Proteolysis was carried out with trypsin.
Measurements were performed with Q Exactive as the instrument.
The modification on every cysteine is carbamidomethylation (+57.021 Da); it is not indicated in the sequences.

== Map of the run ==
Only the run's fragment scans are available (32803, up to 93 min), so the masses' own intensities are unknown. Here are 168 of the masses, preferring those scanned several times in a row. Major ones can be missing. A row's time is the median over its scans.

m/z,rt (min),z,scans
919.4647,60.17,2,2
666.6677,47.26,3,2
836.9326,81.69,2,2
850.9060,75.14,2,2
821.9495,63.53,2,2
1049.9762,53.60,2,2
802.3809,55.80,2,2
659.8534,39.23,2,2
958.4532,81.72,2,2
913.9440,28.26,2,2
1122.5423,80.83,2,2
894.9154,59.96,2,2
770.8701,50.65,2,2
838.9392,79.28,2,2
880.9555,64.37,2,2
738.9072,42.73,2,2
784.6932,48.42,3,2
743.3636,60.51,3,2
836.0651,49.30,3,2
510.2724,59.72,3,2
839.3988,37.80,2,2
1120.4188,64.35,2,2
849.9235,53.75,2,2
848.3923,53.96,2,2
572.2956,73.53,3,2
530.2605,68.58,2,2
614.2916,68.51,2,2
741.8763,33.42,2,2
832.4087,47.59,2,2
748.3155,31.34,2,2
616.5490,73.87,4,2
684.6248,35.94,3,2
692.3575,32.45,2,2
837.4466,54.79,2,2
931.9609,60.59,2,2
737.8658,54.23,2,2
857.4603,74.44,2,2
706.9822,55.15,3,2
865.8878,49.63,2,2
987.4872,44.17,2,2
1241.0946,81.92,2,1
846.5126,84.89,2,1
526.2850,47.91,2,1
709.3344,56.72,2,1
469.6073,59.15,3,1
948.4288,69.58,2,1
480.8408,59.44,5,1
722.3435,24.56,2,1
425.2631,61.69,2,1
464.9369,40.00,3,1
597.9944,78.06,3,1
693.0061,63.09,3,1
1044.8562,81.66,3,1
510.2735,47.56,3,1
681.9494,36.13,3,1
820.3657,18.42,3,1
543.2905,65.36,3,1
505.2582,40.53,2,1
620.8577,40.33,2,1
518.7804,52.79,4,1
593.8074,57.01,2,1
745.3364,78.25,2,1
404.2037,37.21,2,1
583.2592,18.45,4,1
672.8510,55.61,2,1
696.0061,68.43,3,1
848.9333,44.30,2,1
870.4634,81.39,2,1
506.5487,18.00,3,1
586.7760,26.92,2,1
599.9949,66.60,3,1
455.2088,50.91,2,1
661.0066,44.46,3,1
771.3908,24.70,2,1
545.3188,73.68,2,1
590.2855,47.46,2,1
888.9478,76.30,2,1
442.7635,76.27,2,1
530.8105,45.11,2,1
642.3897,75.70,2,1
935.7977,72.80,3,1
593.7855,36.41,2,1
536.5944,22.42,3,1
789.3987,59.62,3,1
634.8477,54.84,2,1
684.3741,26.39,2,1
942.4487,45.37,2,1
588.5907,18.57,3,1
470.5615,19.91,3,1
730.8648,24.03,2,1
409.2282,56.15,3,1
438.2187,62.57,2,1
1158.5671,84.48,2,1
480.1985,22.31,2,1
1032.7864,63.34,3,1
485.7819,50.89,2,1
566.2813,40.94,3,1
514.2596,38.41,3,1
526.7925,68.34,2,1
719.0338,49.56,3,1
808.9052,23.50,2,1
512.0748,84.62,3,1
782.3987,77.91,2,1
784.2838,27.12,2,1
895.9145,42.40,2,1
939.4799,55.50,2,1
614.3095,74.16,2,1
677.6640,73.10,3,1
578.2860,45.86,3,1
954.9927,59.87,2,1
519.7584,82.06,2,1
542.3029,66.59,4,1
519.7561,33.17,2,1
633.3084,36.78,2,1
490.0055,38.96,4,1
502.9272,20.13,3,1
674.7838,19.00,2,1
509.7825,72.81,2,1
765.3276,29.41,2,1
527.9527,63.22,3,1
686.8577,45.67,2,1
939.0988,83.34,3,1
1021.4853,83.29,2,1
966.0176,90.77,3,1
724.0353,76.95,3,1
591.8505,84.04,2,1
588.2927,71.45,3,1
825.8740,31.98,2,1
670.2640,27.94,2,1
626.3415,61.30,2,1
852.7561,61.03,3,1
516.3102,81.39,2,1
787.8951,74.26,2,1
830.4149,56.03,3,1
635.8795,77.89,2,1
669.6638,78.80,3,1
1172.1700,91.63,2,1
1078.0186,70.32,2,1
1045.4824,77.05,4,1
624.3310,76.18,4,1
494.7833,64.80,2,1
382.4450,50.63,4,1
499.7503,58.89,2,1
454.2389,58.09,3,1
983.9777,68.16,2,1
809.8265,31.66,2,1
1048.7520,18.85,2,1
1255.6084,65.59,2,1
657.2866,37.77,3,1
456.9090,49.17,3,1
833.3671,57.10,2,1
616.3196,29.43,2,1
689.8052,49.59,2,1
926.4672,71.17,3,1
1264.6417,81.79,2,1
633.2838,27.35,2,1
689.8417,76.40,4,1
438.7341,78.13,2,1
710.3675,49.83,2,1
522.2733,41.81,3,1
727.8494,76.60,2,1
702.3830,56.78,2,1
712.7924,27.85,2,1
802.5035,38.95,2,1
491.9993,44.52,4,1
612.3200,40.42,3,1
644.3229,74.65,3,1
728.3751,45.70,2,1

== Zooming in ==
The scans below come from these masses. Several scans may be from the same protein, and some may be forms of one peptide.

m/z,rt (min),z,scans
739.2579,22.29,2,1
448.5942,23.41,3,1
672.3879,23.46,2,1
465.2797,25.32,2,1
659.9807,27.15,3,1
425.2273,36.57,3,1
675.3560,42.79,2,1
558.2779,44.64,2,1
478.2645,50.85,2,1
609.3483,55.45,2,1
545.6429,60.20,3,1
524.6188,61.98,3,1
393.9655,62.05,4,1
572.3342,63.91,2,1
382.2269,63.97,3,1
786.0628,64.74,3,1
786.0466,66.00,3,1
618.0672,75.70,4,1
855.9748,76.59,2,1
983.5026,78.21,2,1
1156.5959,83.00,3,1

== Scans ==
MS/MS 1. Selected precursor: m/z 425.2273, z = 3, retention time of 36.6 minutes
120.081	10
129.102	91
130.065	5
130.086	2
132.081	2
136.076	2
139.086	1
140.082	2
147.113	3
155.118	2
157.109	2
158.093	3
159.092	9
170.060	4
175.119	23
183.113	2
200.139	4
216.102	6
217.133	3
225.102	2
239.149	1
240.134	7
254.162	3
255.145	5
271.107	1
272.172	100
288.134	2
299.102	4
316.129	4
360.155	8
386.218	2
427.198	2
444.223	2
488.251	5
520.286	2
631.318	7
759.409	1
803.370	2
Candidates:
1. AKWEKPFDPR | 0.98
Annotation:
175.119 → y1
272.172 → y2
631.318 → y5
759.409 → y6
200.139 → b2
386.218 → b3
157.109 → y1-H2O
158.093 → y1-NH3
254.162 → y2-H2O
255.145 → y2-NH3
183.113 → b2-NH3
288.134 → internal WE-CO
316.129 → internal WE
360.155 → internal PFD
444.223 → internal KWE
488.251 → internal KPFD
120.081 → immonium F
159.092 → immonium W

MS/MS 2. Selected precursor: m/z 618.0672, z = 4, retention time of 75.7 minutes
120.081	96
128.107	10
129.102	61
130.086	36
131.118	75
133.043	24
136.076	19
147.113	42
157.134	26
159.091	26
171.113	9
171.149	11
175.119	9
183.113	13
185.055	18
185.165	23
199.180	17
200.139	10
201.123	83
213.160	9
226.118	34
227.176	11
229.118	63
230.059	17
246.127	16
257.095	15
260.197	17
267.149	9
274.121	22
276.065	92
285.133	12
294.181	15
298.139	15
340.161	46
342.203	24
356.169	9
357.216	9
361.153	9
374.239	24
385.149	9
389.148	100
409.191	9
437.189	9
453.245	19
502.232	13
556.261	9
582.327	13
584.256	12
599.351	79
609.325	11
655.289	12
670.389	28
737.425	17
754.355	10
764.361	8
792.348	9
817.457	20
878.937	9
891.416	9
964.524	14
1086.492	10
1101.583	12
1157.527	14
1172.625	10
Candidates:
1. LCDLLVANNHFAHFFAPQNLK | 0.99
Annotation:
147.113 → y1
260.197 → y2
374.239 → y3
599.351 → y5
670.389 → y6
817.457 → y7
964.524 → y8
1101.583 → y9
1172.625 → y10
274.121 → b2
389.148 → b3
502.232 → b4
129.102 → y1-H2O
130.086 → y1-NH3
357.216 → y3-NH3
582.327 → y5-NH3
246.127 → a2
361.153 → a3
340.161 → internal PQN
342.203 → internal DLL
356.169 → internal HFA
437.189 → internal ANNH
453.245 → internal PQNL
120.081 → immonium F
133.043 → immonium C(cam)

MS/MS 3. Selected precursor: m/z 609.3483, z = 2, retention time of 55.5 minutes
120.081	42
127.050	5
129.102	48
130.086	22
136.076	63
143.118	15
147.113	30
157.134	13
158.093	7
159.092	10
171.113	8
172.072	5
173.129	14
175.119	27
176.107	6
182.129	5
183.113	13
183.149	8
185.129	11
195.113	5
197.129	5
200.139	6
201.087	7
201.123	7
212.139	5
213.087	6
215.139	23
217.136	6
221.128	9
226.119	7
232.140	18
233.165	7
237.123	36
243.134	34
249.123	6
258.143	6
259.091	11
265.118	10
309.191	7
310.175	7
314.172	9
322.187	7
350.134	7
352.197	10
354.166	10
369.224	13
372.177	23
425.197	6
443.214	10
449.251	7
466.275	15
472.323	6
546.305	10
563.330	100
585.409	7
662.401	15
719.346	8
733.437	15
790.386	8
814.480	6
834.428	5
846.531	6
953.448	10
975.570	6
Candidates:
1. IEELAVPPPPR | 0.99
Annotation:
175.119 → y1
369.224 → y3
466.275 → y4
563.330 → y5
662.401 → y6
733.437 → y7
975.570 → y9
243.134 → b2
372.177 → b3
158.093 → y1-NH3
352.197 → y3-NH3
449.251 → y4-NH3
546.305 → y5-NH3
354.166 → b3-H2O
215.139 → a2
314.172 → internal ELA
443.214 → internal EELA

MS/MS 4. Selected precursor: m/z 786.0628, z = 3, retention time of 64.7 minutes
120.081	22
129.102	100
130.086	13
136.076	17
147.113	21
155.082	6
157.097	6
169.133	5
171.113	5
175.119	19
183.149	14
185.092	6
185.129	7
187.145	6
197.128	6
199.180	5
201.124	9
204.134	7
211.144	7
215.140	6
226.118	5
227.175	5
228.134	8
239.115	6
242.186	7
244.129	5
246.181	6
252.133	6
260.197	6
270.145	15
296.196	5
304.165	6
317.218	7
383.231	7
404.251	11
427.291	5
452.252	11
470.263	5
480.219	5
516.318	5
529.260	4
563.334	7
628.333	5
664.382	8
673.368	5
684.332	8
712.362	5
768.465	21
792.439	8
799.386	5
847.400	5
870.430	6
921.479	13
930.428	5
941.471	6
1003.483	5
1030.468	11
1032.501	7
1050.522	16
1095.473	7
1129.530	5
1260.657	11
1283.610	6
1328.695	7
Candidates:
1. SPEVRN(deam)YTM(ox)PLEEQTGFAIR isolated at M+1 | 0.90
Annotation:
175.119 → y1
563.334 → y5
664.382 → y6
792.439 → y7
921.479 → y8
1050.522 → y9
1260.657 → y11
185.092 → b2
684.332 → b6
847.400 → b7
1095.473 → b9
1032.501 → y9-H2O
930.428 → b8-H2O
157.097 → a2
120.081 → immonium F
136.076 → immonium Y

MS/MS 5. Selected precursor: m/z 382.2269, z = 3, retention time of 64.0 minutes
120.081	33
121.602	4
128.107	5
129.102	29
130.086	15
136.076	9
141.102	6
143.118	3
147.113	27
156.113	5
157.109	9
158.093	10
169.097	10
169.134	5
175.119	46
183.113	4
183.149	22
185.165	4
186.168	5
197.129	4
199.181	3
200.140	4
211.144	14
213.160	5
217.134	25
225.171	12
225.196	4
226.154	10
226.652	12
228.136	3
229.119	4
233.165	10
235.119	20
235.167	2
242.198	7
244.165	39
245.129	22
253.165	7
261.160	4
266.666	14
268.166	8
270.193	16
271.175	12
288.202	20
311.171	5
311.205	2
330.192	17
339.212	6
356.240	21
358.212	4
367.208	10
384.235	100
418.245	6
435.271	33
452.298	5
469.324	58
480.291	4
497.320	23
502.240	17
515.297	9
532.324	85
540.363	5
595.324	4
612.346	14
Candidates:
1. RINIDPFLR isolated at M+1 | 0.99
Annotation:
175.119 → y1
288.202 → y2
435.271 → y3
532.324 → y4
266.666 → y4²⁺
270.193 → b2
384.235 → b3
497.320 → b4
612.346 → b5
157.109 → y1-H2O
158.093 → y1-NH3
271.175 → y2-NH3
418.245 → y3-NH3
515.297 → y4-NH3
253.165 → b2-NH3
367.208 → b3-NH3
480.291 → b4-NH3
595.324 → b5-NH3
242.198 → a2
356.240 → a3
469.324 → a4
200.140 → internal IN-CO
217.134 → internal PF-CO
228.136 → internal IN
229.119 → internal ID
233.165 → internal FL-CO
245.129 → internal PF
261.160 → internal FL
358.212 → internal PFL
120.081 → immonium F

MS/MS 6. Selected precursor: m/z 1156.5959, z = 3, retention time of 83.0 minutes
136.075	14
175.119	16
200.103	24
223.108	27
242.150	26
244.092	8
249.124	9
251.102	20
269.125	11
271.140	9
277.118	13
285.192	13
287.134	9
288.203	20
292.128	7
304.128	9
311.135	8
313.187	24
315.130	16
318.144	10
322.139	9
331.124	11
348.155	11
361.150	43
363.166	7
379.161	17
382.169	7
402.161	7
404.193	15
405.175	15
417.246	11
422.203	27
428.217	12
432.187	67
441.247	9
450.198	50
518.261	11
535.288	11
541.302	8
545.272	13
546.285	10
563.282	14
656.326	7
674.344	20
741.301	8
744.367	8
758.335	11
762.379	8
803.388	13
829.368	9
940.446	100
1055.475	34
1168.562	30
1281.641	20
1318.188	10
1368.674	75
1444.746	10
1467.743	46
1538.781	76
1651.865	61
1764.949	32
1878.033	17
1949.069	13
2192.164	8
Candidates:
1. SYAGAIQAAGGTDINEALLLAVSLLDHEQEELR | 0.99
Annotation:
175.119 → y1
288.203 → y2
417.246 → y3
546.285 → y4
674.344 → y5
803.388 → y6
940.446 → y7
1055.475 → y8
1168.562 → y9
1281.641 → y10
1368.674 → y11
1467.743 → y12
1538.781 → y13
1651.865 → y14
1764.949 → y15
1878.033 → y16
1949.069 → y17
2192.164 → y19
1318.188 → y24²⁺
251.102 → b2
322.139 → b3
379.161 → b4
450.198 → b5
563.282 → b6
762.379 → b8
1444.746 → y27-NH3²⁺
304.128 → b3-H2O
361.150 → b4-H2O
432.187 → b5-H2O
545.272 → b6-H2O
744.367 → b8-H2O
223.108 → a2
422.203 → a5
535.288 → a6
200.103 → internal QA
242.150 → internal IQ
244.092 → internal NE
271.140 → internal QAA
287.134 → internal AGGT
292.128 → internal YAG
313.187 → internal AIQ
315.130 → internal NEA
331.124 → internal GGTD
363.166 → internal YAGA
428.217 → internal INEA
136.075 → immonium Y

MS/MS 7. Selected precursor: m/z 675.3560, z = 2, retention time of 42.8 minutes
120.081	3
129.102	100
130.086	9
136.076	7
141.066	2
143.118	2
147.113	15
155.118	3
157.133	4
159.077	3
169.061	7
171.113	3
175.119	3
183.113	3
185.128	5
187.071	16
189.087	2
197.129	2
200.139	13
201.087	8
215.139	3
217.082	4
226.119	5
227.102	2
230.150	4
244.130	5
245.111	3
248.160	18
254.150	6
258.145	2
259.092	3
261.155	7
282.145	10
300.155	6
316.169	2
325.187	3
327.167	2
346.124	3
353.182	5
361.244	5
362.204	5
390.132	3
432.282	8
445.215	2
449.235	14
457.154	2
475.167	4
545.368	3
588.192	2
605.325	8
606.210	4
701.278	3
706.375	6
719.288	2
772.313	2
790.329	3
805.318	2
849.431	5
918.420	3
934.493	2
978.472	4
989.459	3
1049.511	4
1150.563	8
Candidates:
1. AKSEEEMLAITK | 0.99
Annotation:
147.113 → y1
248.160 → y2
361.244 → y3
432.282 → y4
545.368 → y5
934.493 → y8
1150.563 → y10
200.139 → b2
918.420 → b8
989.459 → b9
129.102 → y1-H2O
130.086 → y1-NH3
230.150 → y2-H2O
183.113 → b2-NH3
316.169 → internal MLA
346.124 → internal SEE
390.132 → internal EEM
445.215 → internal EMLA
475.167 → internal SEEE

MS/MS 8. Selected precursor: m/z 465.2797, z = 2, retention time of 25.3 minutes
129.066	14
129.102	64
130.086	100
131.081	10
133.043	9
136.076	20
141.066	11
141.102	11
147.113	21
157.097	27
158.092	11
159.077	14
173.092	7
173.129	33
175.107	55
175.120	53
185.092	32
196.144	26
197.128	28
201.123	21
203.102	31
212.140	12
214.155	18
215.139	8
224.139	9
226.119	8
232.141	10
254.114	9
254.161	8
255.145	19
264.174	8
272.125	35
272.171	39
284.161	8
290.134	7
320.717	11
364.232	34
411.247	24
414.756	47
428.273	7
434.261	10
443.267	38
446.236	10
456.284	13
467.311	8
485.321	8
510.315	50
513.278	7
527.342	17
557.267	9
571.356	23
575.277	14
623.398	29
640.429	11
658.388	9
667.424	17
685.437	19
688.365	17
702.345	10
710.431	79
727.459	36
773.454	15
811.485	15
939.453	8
Candidates:
1. TTSLVRPR | 0.99
Annotation:
175.120 → y1
272.171 → y2
428.273 → y3
527.342 → y4
264.174 → y4²⁺
640.429 → y5
320.717 → y5²⁺
727.459 → y6
364.232 → y6²⁺
414.756 → y7²⁺
203.102 → b2
290.134 → b3
658.388 → b6
158.092 → y1-NH3
254.161 → y2-H2O
255.145 → y2-NH3
411.247 → y3-NH3
510.315 → y4-NH3
623.398 → y5-NH3
710.431 → y6-NH3
811.485 → y7-NH3
185.092 → b2-H2O
272.125 → b3-H2O
175.107 → a2
173.129 → internal SL-CO
201.123 → internal SL

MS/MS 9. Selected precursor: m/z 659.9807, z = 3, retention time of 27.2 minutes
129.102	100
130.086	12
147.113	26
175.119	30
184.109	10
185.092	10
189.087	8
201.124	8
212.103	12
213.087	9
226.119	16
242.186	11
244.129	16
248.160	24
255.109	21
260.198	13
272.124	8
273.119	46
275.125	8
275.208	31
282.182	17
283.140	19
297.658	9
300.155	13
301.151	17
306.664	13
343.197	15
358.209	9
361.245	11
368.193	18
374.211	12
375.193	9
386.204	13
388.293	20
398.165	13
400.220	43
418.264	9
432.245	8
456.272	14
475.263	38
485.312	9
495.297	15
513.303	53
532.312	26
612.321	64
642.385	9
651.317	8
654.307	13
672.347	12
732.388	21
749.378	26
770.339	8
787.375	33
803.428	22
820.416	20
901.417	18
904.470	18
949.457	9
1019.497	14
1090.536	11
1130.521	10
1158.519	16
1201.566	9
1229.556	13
Candidates:
1. RWLSEDNQEAHHTAQR | 0.99
Annotation:
175.119 → y1
374.211 → y3
475.263 → y4
612.321 → y5
306.664 → y5²⁺
749.378 → y6
375.193 → y6²⁺
820.416 → y7
949.457 → y8
456.272 → b3
672.347 → b5
787.375 → b6
901.417 → b7
1158.519 → b9
1229.556 → b10
297.658 → y5-H2O²⁺
1130.521 → a9
1201.566 → a10
654.307 → precursor-NH3³⁺
283.140 → internal TAQ-H2O
301.151 → internal TAQ

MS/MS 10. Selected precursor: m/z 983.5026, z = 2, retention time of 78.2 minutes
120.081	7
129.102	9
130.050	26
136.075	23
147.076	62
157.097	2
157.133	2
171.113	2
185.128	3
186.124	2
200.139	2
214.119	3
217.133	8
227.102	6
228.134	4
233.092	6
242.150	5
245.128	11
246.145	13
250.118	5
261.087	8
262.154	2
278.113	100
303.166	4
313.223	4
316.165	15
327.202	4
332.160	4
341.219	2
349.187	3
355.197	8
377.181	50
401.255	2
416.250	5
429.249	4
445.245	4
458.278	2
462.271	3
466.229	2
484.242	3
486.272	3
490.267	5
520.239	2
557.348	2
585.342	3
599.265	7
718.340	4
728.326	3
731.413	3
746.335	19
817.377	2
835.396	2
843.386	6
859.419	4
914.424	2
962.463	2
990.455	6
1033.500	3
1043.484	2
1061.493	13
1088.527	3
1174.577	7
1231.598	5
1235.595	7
Candidates:
1. YNVLPEKEDFPFALGVQ | 0.99
Annotation:
147.076 → y1
246.145 → y2
303.166 → y3
416.250 → y4
731.413 → y7
278.113 → b2
377.181 → b3
490.267 → b4
1088.527 → b9
1235.595 → b10
130.050 → y1-NH3
228.134 → y2-H2O
261.087 → b2-NH3
250.118 → a2
349.187 → a3
462.271 → a4
129.102 → internal GV-CO
157.097 → internal GV
157.133 → internal AL-CO
171.113 → internal LG
185.128 → internal AL
186.124 → internal NV-CO
214.119 → internal NV
217.133 → internal FP-CO
227.102 → internal PE
242.150 → internal ALG
245.128 → internal FP
316.165 → internal PFA
327.202 → internal NVL
341.219 → internal ALGV
355.197 → internal PEK
429.249 → internal PFAL
484.242 → internal PEKE
486.272 → internal PFALG
520.239 → internal KEDF
585.342 → internal PFALGV
599.265 → internal PEKED
746.335 → internal PEKEDF
120.081 → immonium F
136.075 → immonium Y

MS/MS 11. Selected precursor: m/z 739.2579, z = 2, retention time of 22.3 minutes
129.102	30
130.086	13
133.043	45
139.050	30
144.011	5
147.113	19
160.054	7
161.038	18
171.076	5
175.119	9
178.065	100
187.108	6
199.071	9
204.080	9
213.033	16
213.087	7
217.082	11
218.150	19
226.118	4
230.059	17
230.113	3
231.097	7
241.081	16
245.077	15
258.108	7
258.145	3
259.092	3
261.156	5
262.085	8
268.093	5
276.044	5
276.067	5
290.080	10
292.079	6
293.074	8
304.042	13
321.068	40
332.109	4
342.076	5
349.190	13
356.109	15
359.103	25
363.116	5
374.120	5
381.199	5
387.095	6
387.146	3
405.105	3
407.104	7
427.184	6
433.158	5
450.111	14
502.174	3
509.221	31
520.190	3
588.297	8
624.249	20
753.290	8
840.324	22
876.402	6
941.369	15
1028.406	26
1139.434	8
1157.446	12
Candidates:
1. CCESTSEDCMAK | 0.99
Annotation:
147.113 → y1
218.150 → y2
349.190 → y3
509.221 → y4
624.249 → y5
753.290 → y6
840.324 → y7
941.369 → y8
1028.406 → y9
1157.446 → y10
321.068 → b2
450.111 → b3
129.102 → y1-H2O
130.086 → y1-NH3
1139.434 → y10-H2O
133.043 → a1
293.074 → a2
332.109 → internal SED
363.116 → internal CMA
387.095 → internal EDC-H2O
405.105 → internal EDC
407.104 → internal DCM
433.158 → internal TSED

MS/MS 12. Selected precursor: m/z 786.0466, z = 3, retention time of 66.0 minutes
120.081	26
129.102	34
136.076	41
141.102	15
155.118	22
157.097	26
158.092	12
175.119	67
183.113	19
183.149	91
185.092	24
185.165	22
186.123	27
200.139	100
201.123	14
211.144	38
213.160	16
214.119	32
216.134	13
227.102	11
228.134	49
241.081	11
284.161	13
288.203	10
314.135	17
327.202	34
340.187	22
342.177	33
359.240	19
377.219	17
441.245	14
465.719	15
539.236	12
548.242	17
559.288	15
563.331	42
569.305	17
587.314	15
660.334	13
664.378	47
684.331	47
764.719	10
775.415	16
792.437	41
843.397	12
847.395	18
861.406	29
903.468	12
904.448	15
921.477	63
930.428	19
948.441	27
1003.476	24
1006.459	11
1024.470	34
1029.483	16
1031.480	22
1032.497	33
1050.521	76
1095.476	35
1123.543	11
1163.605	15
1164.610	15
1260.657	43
Candidates:
1. SPEVRN(deam)YTM(ox)PLEEQTGFAIR isolated at M+1 | 0.90
Annotation:
175.119 → y1
288.203 → y2
359.240 → y3
563.331 → y5
664.378 → y6
792.437 → y7
921.477 → y8
1050.521 → y9
1163.605 → y10
1260.657 → y11
185.092 → b2
314.135 → b3
569.305 → b5
684.331 → b6
847.395 → b7
948.441 → b8
1095.476 → b9
548.242 → b9²⁺
158.092 → y1-NH3
775.415 → y7-NH3
903.468 → y8-H2O
904.448 → y8-NH3
930.428 → b8-H2O
465.719 → b8-H2O²⁺
1031.480 → b9-CH4SO
539.236 → b9-H2O²⁺
157.097 → a2
183.149 → internal PL-CO
211.144 → internal PL
227.102 → internal PE
340.187 → internal PLE
120.081 → immonium F
136.076 → immonium Y
1164.610 → y10 M+1

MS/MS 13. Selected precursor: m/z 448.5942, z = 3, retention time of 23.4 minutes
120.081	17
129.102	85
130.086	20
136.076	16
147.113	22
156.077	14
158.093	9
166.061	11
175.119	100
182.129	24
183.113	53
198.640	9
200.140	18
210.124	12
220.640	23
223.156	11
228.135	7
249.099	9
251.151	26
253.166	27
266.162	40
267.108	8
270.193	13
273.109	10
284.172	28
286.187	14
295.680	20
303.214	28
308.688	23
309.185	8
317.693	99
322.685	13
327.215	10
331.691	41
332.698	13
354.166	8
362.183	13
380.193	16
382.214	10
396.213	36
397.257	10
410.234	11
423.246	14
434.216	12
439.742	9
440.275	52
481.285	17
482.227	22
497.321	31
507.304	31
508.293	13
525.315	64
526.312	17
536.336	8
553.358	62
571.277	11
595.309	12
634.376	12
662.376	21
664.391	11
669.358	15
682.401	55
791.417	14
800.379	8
Candidates:
1. IRGPTHELHKR | 0.99
Annotation:
175.119 → y1
303.214 → y2
440.275 → y3
220.640 → y3²⁺
553.358 → y4
682.401 → y5
410.234 → y6²⁺
270.193 → b2
327.215 → b3
525.315 → b5
662.376 → b6
331.691 → b6²⁺
791.417 → b7
396.213 → b7²⁺
158.093 → y1-NH3
286.187 → y2-NH3
423.246 → y3-NH3
536.336 → y4-NH3
664.391 → y5-H2O
332.698 → y5-H2O²⁺
253.166 → b2-NH3
507.304 → b5-H2O
508.293 → b5-NH3
322.685 → b6-H2O²⁺
497.321 → a5
634.376 → a6
223.156 → internal LH-CO
249.099 → internal HE-H2O
251.151 → internal LH
266.162 → internal HK
267.108 → internal HE
362.183 → internal HEL-H2O
380.193 → internal HEL

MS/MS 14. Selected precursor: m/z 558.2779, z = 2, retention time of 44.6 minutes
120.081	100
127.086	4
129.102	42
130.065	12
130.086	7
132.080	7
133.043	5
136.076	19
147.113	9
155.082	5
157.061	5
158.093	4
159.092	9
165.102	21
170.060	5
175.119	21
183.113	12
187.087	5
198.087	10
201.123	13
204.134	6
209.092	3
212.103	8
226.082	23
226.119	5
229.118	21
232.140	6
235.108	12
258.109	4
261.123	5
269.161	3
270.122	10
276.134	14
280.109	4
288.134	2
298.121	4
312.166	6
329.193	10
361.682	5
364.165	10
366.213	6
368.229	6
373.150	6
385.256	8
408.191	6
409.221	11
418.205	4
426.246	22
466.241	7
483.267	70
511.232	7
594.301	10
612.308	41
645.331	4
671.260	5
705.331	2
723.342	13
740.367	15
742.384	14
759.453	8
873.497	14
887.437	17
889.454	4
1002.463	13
Candidates:
1. LDFQEGPPGR | 0.99
Annotation:
175.119 → y1
232.140 → y2
329.193 → y3
426.246 → y4
483.267 → y5
612.308 → y6
740.367 → y7
887.437 → y8
1002.463 → y9
229.118 → b2
158.093 → y1-NH3
312.166 → y3-NH3
409.221 → y4-NH3
466.241 → y5-NH3
594.301 → y6-H2O
723.342 → y7-NH3
361.682 → y7-H2O²⁺
201.123 → a2
127.086 → internal GP-CO
155.082 → internal GP
258.109 → internal QE
276.134 → internal FQ
120.081 → immonium F

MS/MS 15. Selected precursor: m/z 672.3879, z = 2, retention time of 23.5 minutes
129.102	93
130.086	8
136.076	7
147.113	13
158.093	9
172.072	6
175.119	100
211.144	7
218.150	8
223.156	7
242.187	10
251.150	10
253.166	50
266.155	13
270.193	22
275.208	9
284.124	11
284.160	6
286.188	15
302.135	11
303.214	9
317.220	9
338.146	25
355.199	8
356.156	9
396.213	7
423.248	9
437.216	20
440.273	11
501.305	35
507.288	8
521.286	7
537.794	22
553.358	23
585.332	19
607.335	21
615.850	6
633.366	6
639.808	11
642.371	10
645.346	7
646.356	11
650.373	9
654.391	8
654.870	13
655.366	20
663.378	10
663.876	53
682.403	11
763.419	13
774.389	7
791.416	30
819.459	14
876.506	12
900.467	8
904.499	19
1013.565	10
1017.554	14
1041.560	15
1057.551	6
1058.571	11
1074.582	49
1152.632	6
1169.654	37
Same neutral mass as scan 13, in a different charge state and at about the same time. Recurring here: that scan's b2, b7, b7²⁺, y1, y2, y3, y4 and y5.
Candidates:
1. IRGPTHELHKR | 0.99
Annotation:
175.119 → y1
303.214 → y2
440.273 → y3
553.358 → y4
682.403 → y5
819.459 → y6
1017.554 → y8
1074.582 → y9
537.794 → y9²⁺
615.850 → y10²⁺
270.193 → b2
791.416 → b7
396.213 → b7²⁺
904.499 → b8
1041.560 → b9
521.286 → b9²⁺
1169.654 → b10
585.332 → b10²⁺
158.093 → y1-NH3
286.188 → y2-NH3
423.248 → y3-NH3
1057.551 → y9-NH3
607.335 → y10-NH3²⁺
253.166 → b2-NH3
645.346 → b6-NH3
774.389 → b7-NH3
1152.632 → b10-NH3
763.419 → a7
876.506 → a8
1013.565 → a9
663.378 → precursor-H2O²⁺
663.876 → precursor-NH3²⁺
223.156 → internal LH-CO
251.150 → internal LH

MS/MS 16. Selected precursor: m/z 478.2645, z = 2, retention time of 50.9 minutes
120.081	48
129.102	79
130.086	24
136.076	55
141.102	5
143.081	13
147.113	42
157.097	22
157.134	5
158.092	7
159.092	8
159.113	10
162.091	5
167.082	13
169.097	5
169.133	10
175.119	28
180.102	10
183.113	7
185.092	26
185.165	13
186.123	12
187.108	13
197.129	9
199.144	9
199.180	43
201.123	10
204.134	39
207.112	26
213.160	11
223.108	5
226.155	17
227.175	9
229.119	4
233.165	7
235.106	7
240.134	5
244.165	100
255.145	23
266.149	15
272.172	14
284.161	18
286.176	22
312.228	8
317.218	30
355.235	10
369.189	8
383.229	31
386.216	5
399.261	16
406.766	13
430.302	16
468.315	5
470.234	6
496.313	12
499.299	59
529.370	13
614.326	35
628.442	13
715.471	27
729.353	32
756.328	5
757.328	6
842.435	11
Candidates:
1. ILDDLNPR | 0.99
Annotation:
175.119 → y1
272.172 → y2
386.216 → y3
499.299 → y4
614.326 → y5
729.353 → y6
842.435 → y7
227.175 → b2
158.092 → y1-NH3
255.145 → y2-NH3
369.189 → y3-NH3
199.180 → a2
Another precursor seems to contribute: AAPSVVIIGK (2+), giving b2 143.081, y1 147.113, y2 204.134, b3 240.134, y3 317.218, y4 430.302, y5 529.370, y6 628.442, y7 715.471

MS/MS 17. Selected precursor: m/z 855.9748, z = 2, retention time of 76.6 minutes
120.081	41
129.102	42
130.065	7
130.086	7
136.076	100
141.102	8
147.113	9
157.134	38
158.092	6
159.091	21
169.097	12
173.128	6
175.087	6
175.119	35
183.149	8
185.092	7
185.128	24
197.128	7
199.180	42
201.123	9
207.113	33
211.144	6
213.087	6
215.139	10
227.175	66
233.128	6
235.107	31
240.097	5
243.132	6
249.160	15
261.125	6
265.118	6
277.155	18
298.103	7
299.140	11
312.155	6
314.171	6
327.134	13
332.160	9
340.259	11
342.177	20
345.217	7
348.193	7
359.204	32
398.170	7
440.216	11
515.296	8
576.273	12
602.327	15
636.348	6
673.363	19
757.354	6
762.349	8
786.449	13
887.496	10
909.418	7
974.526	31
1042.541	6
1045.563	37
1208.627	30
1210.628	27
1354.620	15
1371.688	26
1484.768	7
Candidates:
1. LLIYYASTLASGVPSR | 0.99
Annotation:
175.119 → y1
359.204 → y3
515.296 → y5
602.327 → y6
673.363 → y7
786.449 → y8
887.496 → y9
974.526 → y10
1045.563 → y11
1208.627 → y12
1371.688 → y13
1484.768 → y14
227.175 → b2
340.259 → b3
158.092 → y1-NH3
342.177 → y3-NH3
199.180 → a2
157.134 → internal LA-CO
185.092 → internal PS
185.128 → internal LA
197.128 → internal VP
215.139 → internal TL
249.160 → internal IY-CO
277.155 → internal IY
299.140 → internal YY-CO
327.134 → internal YY
398.170 → internal YYA
440.216 → internal IYY
136.076 → immonium Y
Another precursor seems to contribute: YALTDSM(ox)WVKPYANFWGETNR (3+), giving b2 235.107, b3 348.193, y5 576.273, y6 762.349, y7 909.418, y11 1354.620

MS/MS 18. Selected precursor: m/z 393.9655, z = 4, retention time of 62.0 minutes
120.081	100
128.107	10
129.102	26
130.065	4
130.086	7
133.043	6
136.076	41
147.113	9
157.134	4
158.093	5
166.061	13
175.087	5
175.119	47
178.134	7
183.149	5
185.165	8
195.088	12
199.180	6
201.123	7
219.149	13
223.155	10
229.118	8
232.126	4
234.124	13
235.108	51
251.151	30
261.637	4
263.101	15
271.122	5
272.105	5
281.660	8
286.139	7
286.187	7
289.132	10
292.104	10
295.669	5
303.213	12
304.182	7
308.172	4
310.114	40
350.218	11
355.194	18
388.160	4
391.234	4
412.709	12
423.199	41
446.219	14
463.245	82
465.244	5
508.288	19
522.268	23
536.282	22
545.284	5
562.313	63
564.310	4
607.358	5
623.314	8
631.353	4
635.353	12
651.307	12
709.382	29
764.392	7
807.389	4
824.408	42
Candidates:
1. VLHGDLIDFVCKR isolated at M+1 | 0.99
Annotation:
175.119 → y1
303.213 → y2
463.245 → y3
232.126 → y3²⁺
562.313 → y4
281.660 → y4²⁺
709.382 → y5
355.194 → y5²⁺
824.408 → y6
412.709 → y6²⁺
350.218 → b3
522.268 → b5
261.637 → b5²⁺
635.353 → b6
158.093 → y1-NH3
286.187 → y2-NH3
446.219 → y3-NH3
545.284 → y4-NH3
807.389 → y6-NH3
185.165 → a2
607.358 → a6
195.088 → internal HG
201.123 → internal DL-CO
223.155 → internal LH-CO
229.118 → internal DL
235.108 → internal DF-CO
251.151 → internal LH
263.101 → internal DF
286.139 → internal GDL
289.132 → internal CK
308.172 → internal LHG
310.114 → internal HGD
423.199 → internal LHGD
120.081 → immonium F
133.043 → immonium C(cam)

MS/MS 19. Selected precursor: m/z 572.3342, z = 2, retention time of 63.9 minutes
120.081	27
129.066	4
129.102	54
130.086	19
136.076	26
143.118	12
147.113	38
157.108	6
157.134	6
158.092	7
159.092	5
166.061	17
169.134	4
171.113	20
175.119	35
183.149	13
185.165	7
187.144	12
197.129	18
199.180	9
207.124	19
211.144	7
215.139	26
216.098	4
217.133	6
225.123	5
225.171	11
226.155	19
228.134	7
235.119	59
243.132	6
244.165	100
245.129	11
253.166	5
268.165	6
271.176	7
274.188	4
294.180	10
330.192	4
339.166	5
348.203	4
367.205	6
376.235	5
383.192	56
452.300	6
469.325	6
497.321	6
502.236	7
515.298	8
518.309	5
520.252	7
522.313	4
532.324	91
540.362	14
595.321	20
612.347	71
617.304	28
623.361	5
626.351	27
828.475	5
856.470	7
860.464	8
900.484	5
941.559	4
Candidates:
1. RINIDPFLR | 0.99
Annotation:
175.119 → y1
532.324 → y4
497.321 → b4
612.347 → b5
856.470 → b7
157.108 → y1-H2O
158.092 → y1-NH3
271.176 → y2-NH3
515.298 → y4-NH3
253.166 → b2-NH3
367.205 → b3-NH3
595.321 → b5-NH3
469.325 → a4
828.475 → a7
120.081 → immonium F

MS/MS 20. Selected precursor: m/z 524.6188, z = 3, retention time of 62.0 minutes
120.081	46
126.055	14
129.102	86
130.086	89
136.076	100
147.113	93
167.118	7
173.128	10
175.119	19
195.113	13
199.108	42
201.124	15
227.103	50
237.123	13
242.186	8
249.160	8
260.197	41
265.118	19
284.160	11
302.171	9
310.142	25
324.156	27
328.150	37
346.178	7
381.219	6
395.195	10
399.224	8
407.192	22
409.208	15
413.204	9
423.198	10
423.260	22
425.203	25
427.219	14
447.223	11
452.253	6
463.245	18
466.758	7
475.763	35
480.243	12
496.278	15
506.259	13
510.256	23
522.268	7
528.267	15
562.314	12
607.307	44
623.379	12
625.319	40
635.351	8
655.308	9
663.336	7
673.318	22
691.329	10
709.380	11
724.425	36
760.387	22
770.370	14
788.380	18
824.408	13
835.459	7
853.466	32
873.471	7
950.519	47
Candidates:
1. VLHGDLIDFVCKR | 0.90
Annotation:
175.119 → y1
463.245 → y3
562.314 → y4
709.380 → y5
824.408 → y6
522.268 → b5
635.351 → b6
120.081 → immonium F

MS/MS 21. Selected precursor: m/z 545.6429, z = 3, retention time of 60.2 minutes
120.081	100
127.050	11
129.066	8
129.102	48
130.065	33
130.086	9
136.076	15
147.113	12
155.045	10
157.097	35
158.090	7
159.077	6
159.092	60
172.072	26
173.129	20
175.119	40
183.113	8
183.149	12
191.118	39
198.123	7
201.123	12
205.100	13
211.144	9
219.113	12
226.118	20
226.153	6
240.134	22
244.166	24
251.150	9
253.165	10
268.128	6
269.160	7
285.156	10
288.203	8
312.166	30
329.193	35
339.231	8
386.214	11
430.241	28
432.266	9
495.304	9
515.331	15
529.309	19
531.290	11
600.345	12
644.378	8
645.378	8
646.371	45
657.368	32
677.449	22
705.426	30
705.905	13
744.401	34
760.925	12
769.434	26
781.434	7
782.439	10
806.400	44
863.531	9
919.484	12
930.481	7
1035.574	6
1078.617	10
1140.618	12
Candidates:
1. PQLRPLWSGAVTPGR | 0.99
Annotation:
175.119 → y1
329.193 → y3
430.241 → y4
529.309 → y5
600.345 → y6
657.368 → y7
744.401 → y8
930.481 → y9
1140.618 → y11
769.434 → y14²⁺
226.118 → b2
495.304 → b4
1035.574 → b9
158.090 → y1-NH3
312.166 → y3-NH3
760.925 → y14-NH3²⁺
198.123 → a2
159.092 → immonium W

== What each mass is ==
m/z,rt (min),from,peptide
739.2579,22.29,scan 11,CCESTSEDCMAK
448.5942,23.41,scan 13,IRGPTHELHKR
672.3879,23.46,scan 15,IRGPTHELHKR
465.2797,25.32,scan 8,TTSLVRPR
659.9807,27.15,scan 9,RWLSEDNQEAHHTAQR
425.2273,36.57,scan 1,AKWEKPFDPR
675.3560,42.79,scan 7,AKSEEEMLAITK
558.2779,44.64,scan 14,LDFQEGPPGR
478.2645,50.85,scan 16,ILDDLNPR
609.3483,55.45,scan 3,IEELAVPPPPR
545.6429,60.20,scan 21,PQLRPLWSGAVTPGR
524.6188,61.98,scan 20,VLHGDLIDFVCKR
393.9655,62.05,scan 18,VLHGDLIDFVCKR isolated at M+1
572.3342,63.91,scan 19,RINIDPFLR
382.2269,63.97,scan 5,RINIDPFLR isolated at M+1
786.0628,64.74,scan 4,SPEVRN(deam)YTM(ox)PLEEQTGFAIR isolated at M+1
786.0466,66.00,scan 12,SPEVRN(deam)YTM(ox)PLEEQTGFAIR isolated at M+1
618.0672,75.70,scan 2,LCDLLVANNHFAHFFAPQNLK
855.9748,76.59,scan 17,LLIYYASTLASGVPSR
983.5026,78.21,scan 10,YNVLPEKEDFPFALGVQ
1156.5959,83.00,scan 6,SYAGAIQAAGGTDINEALLLAVSLLDHEQEELR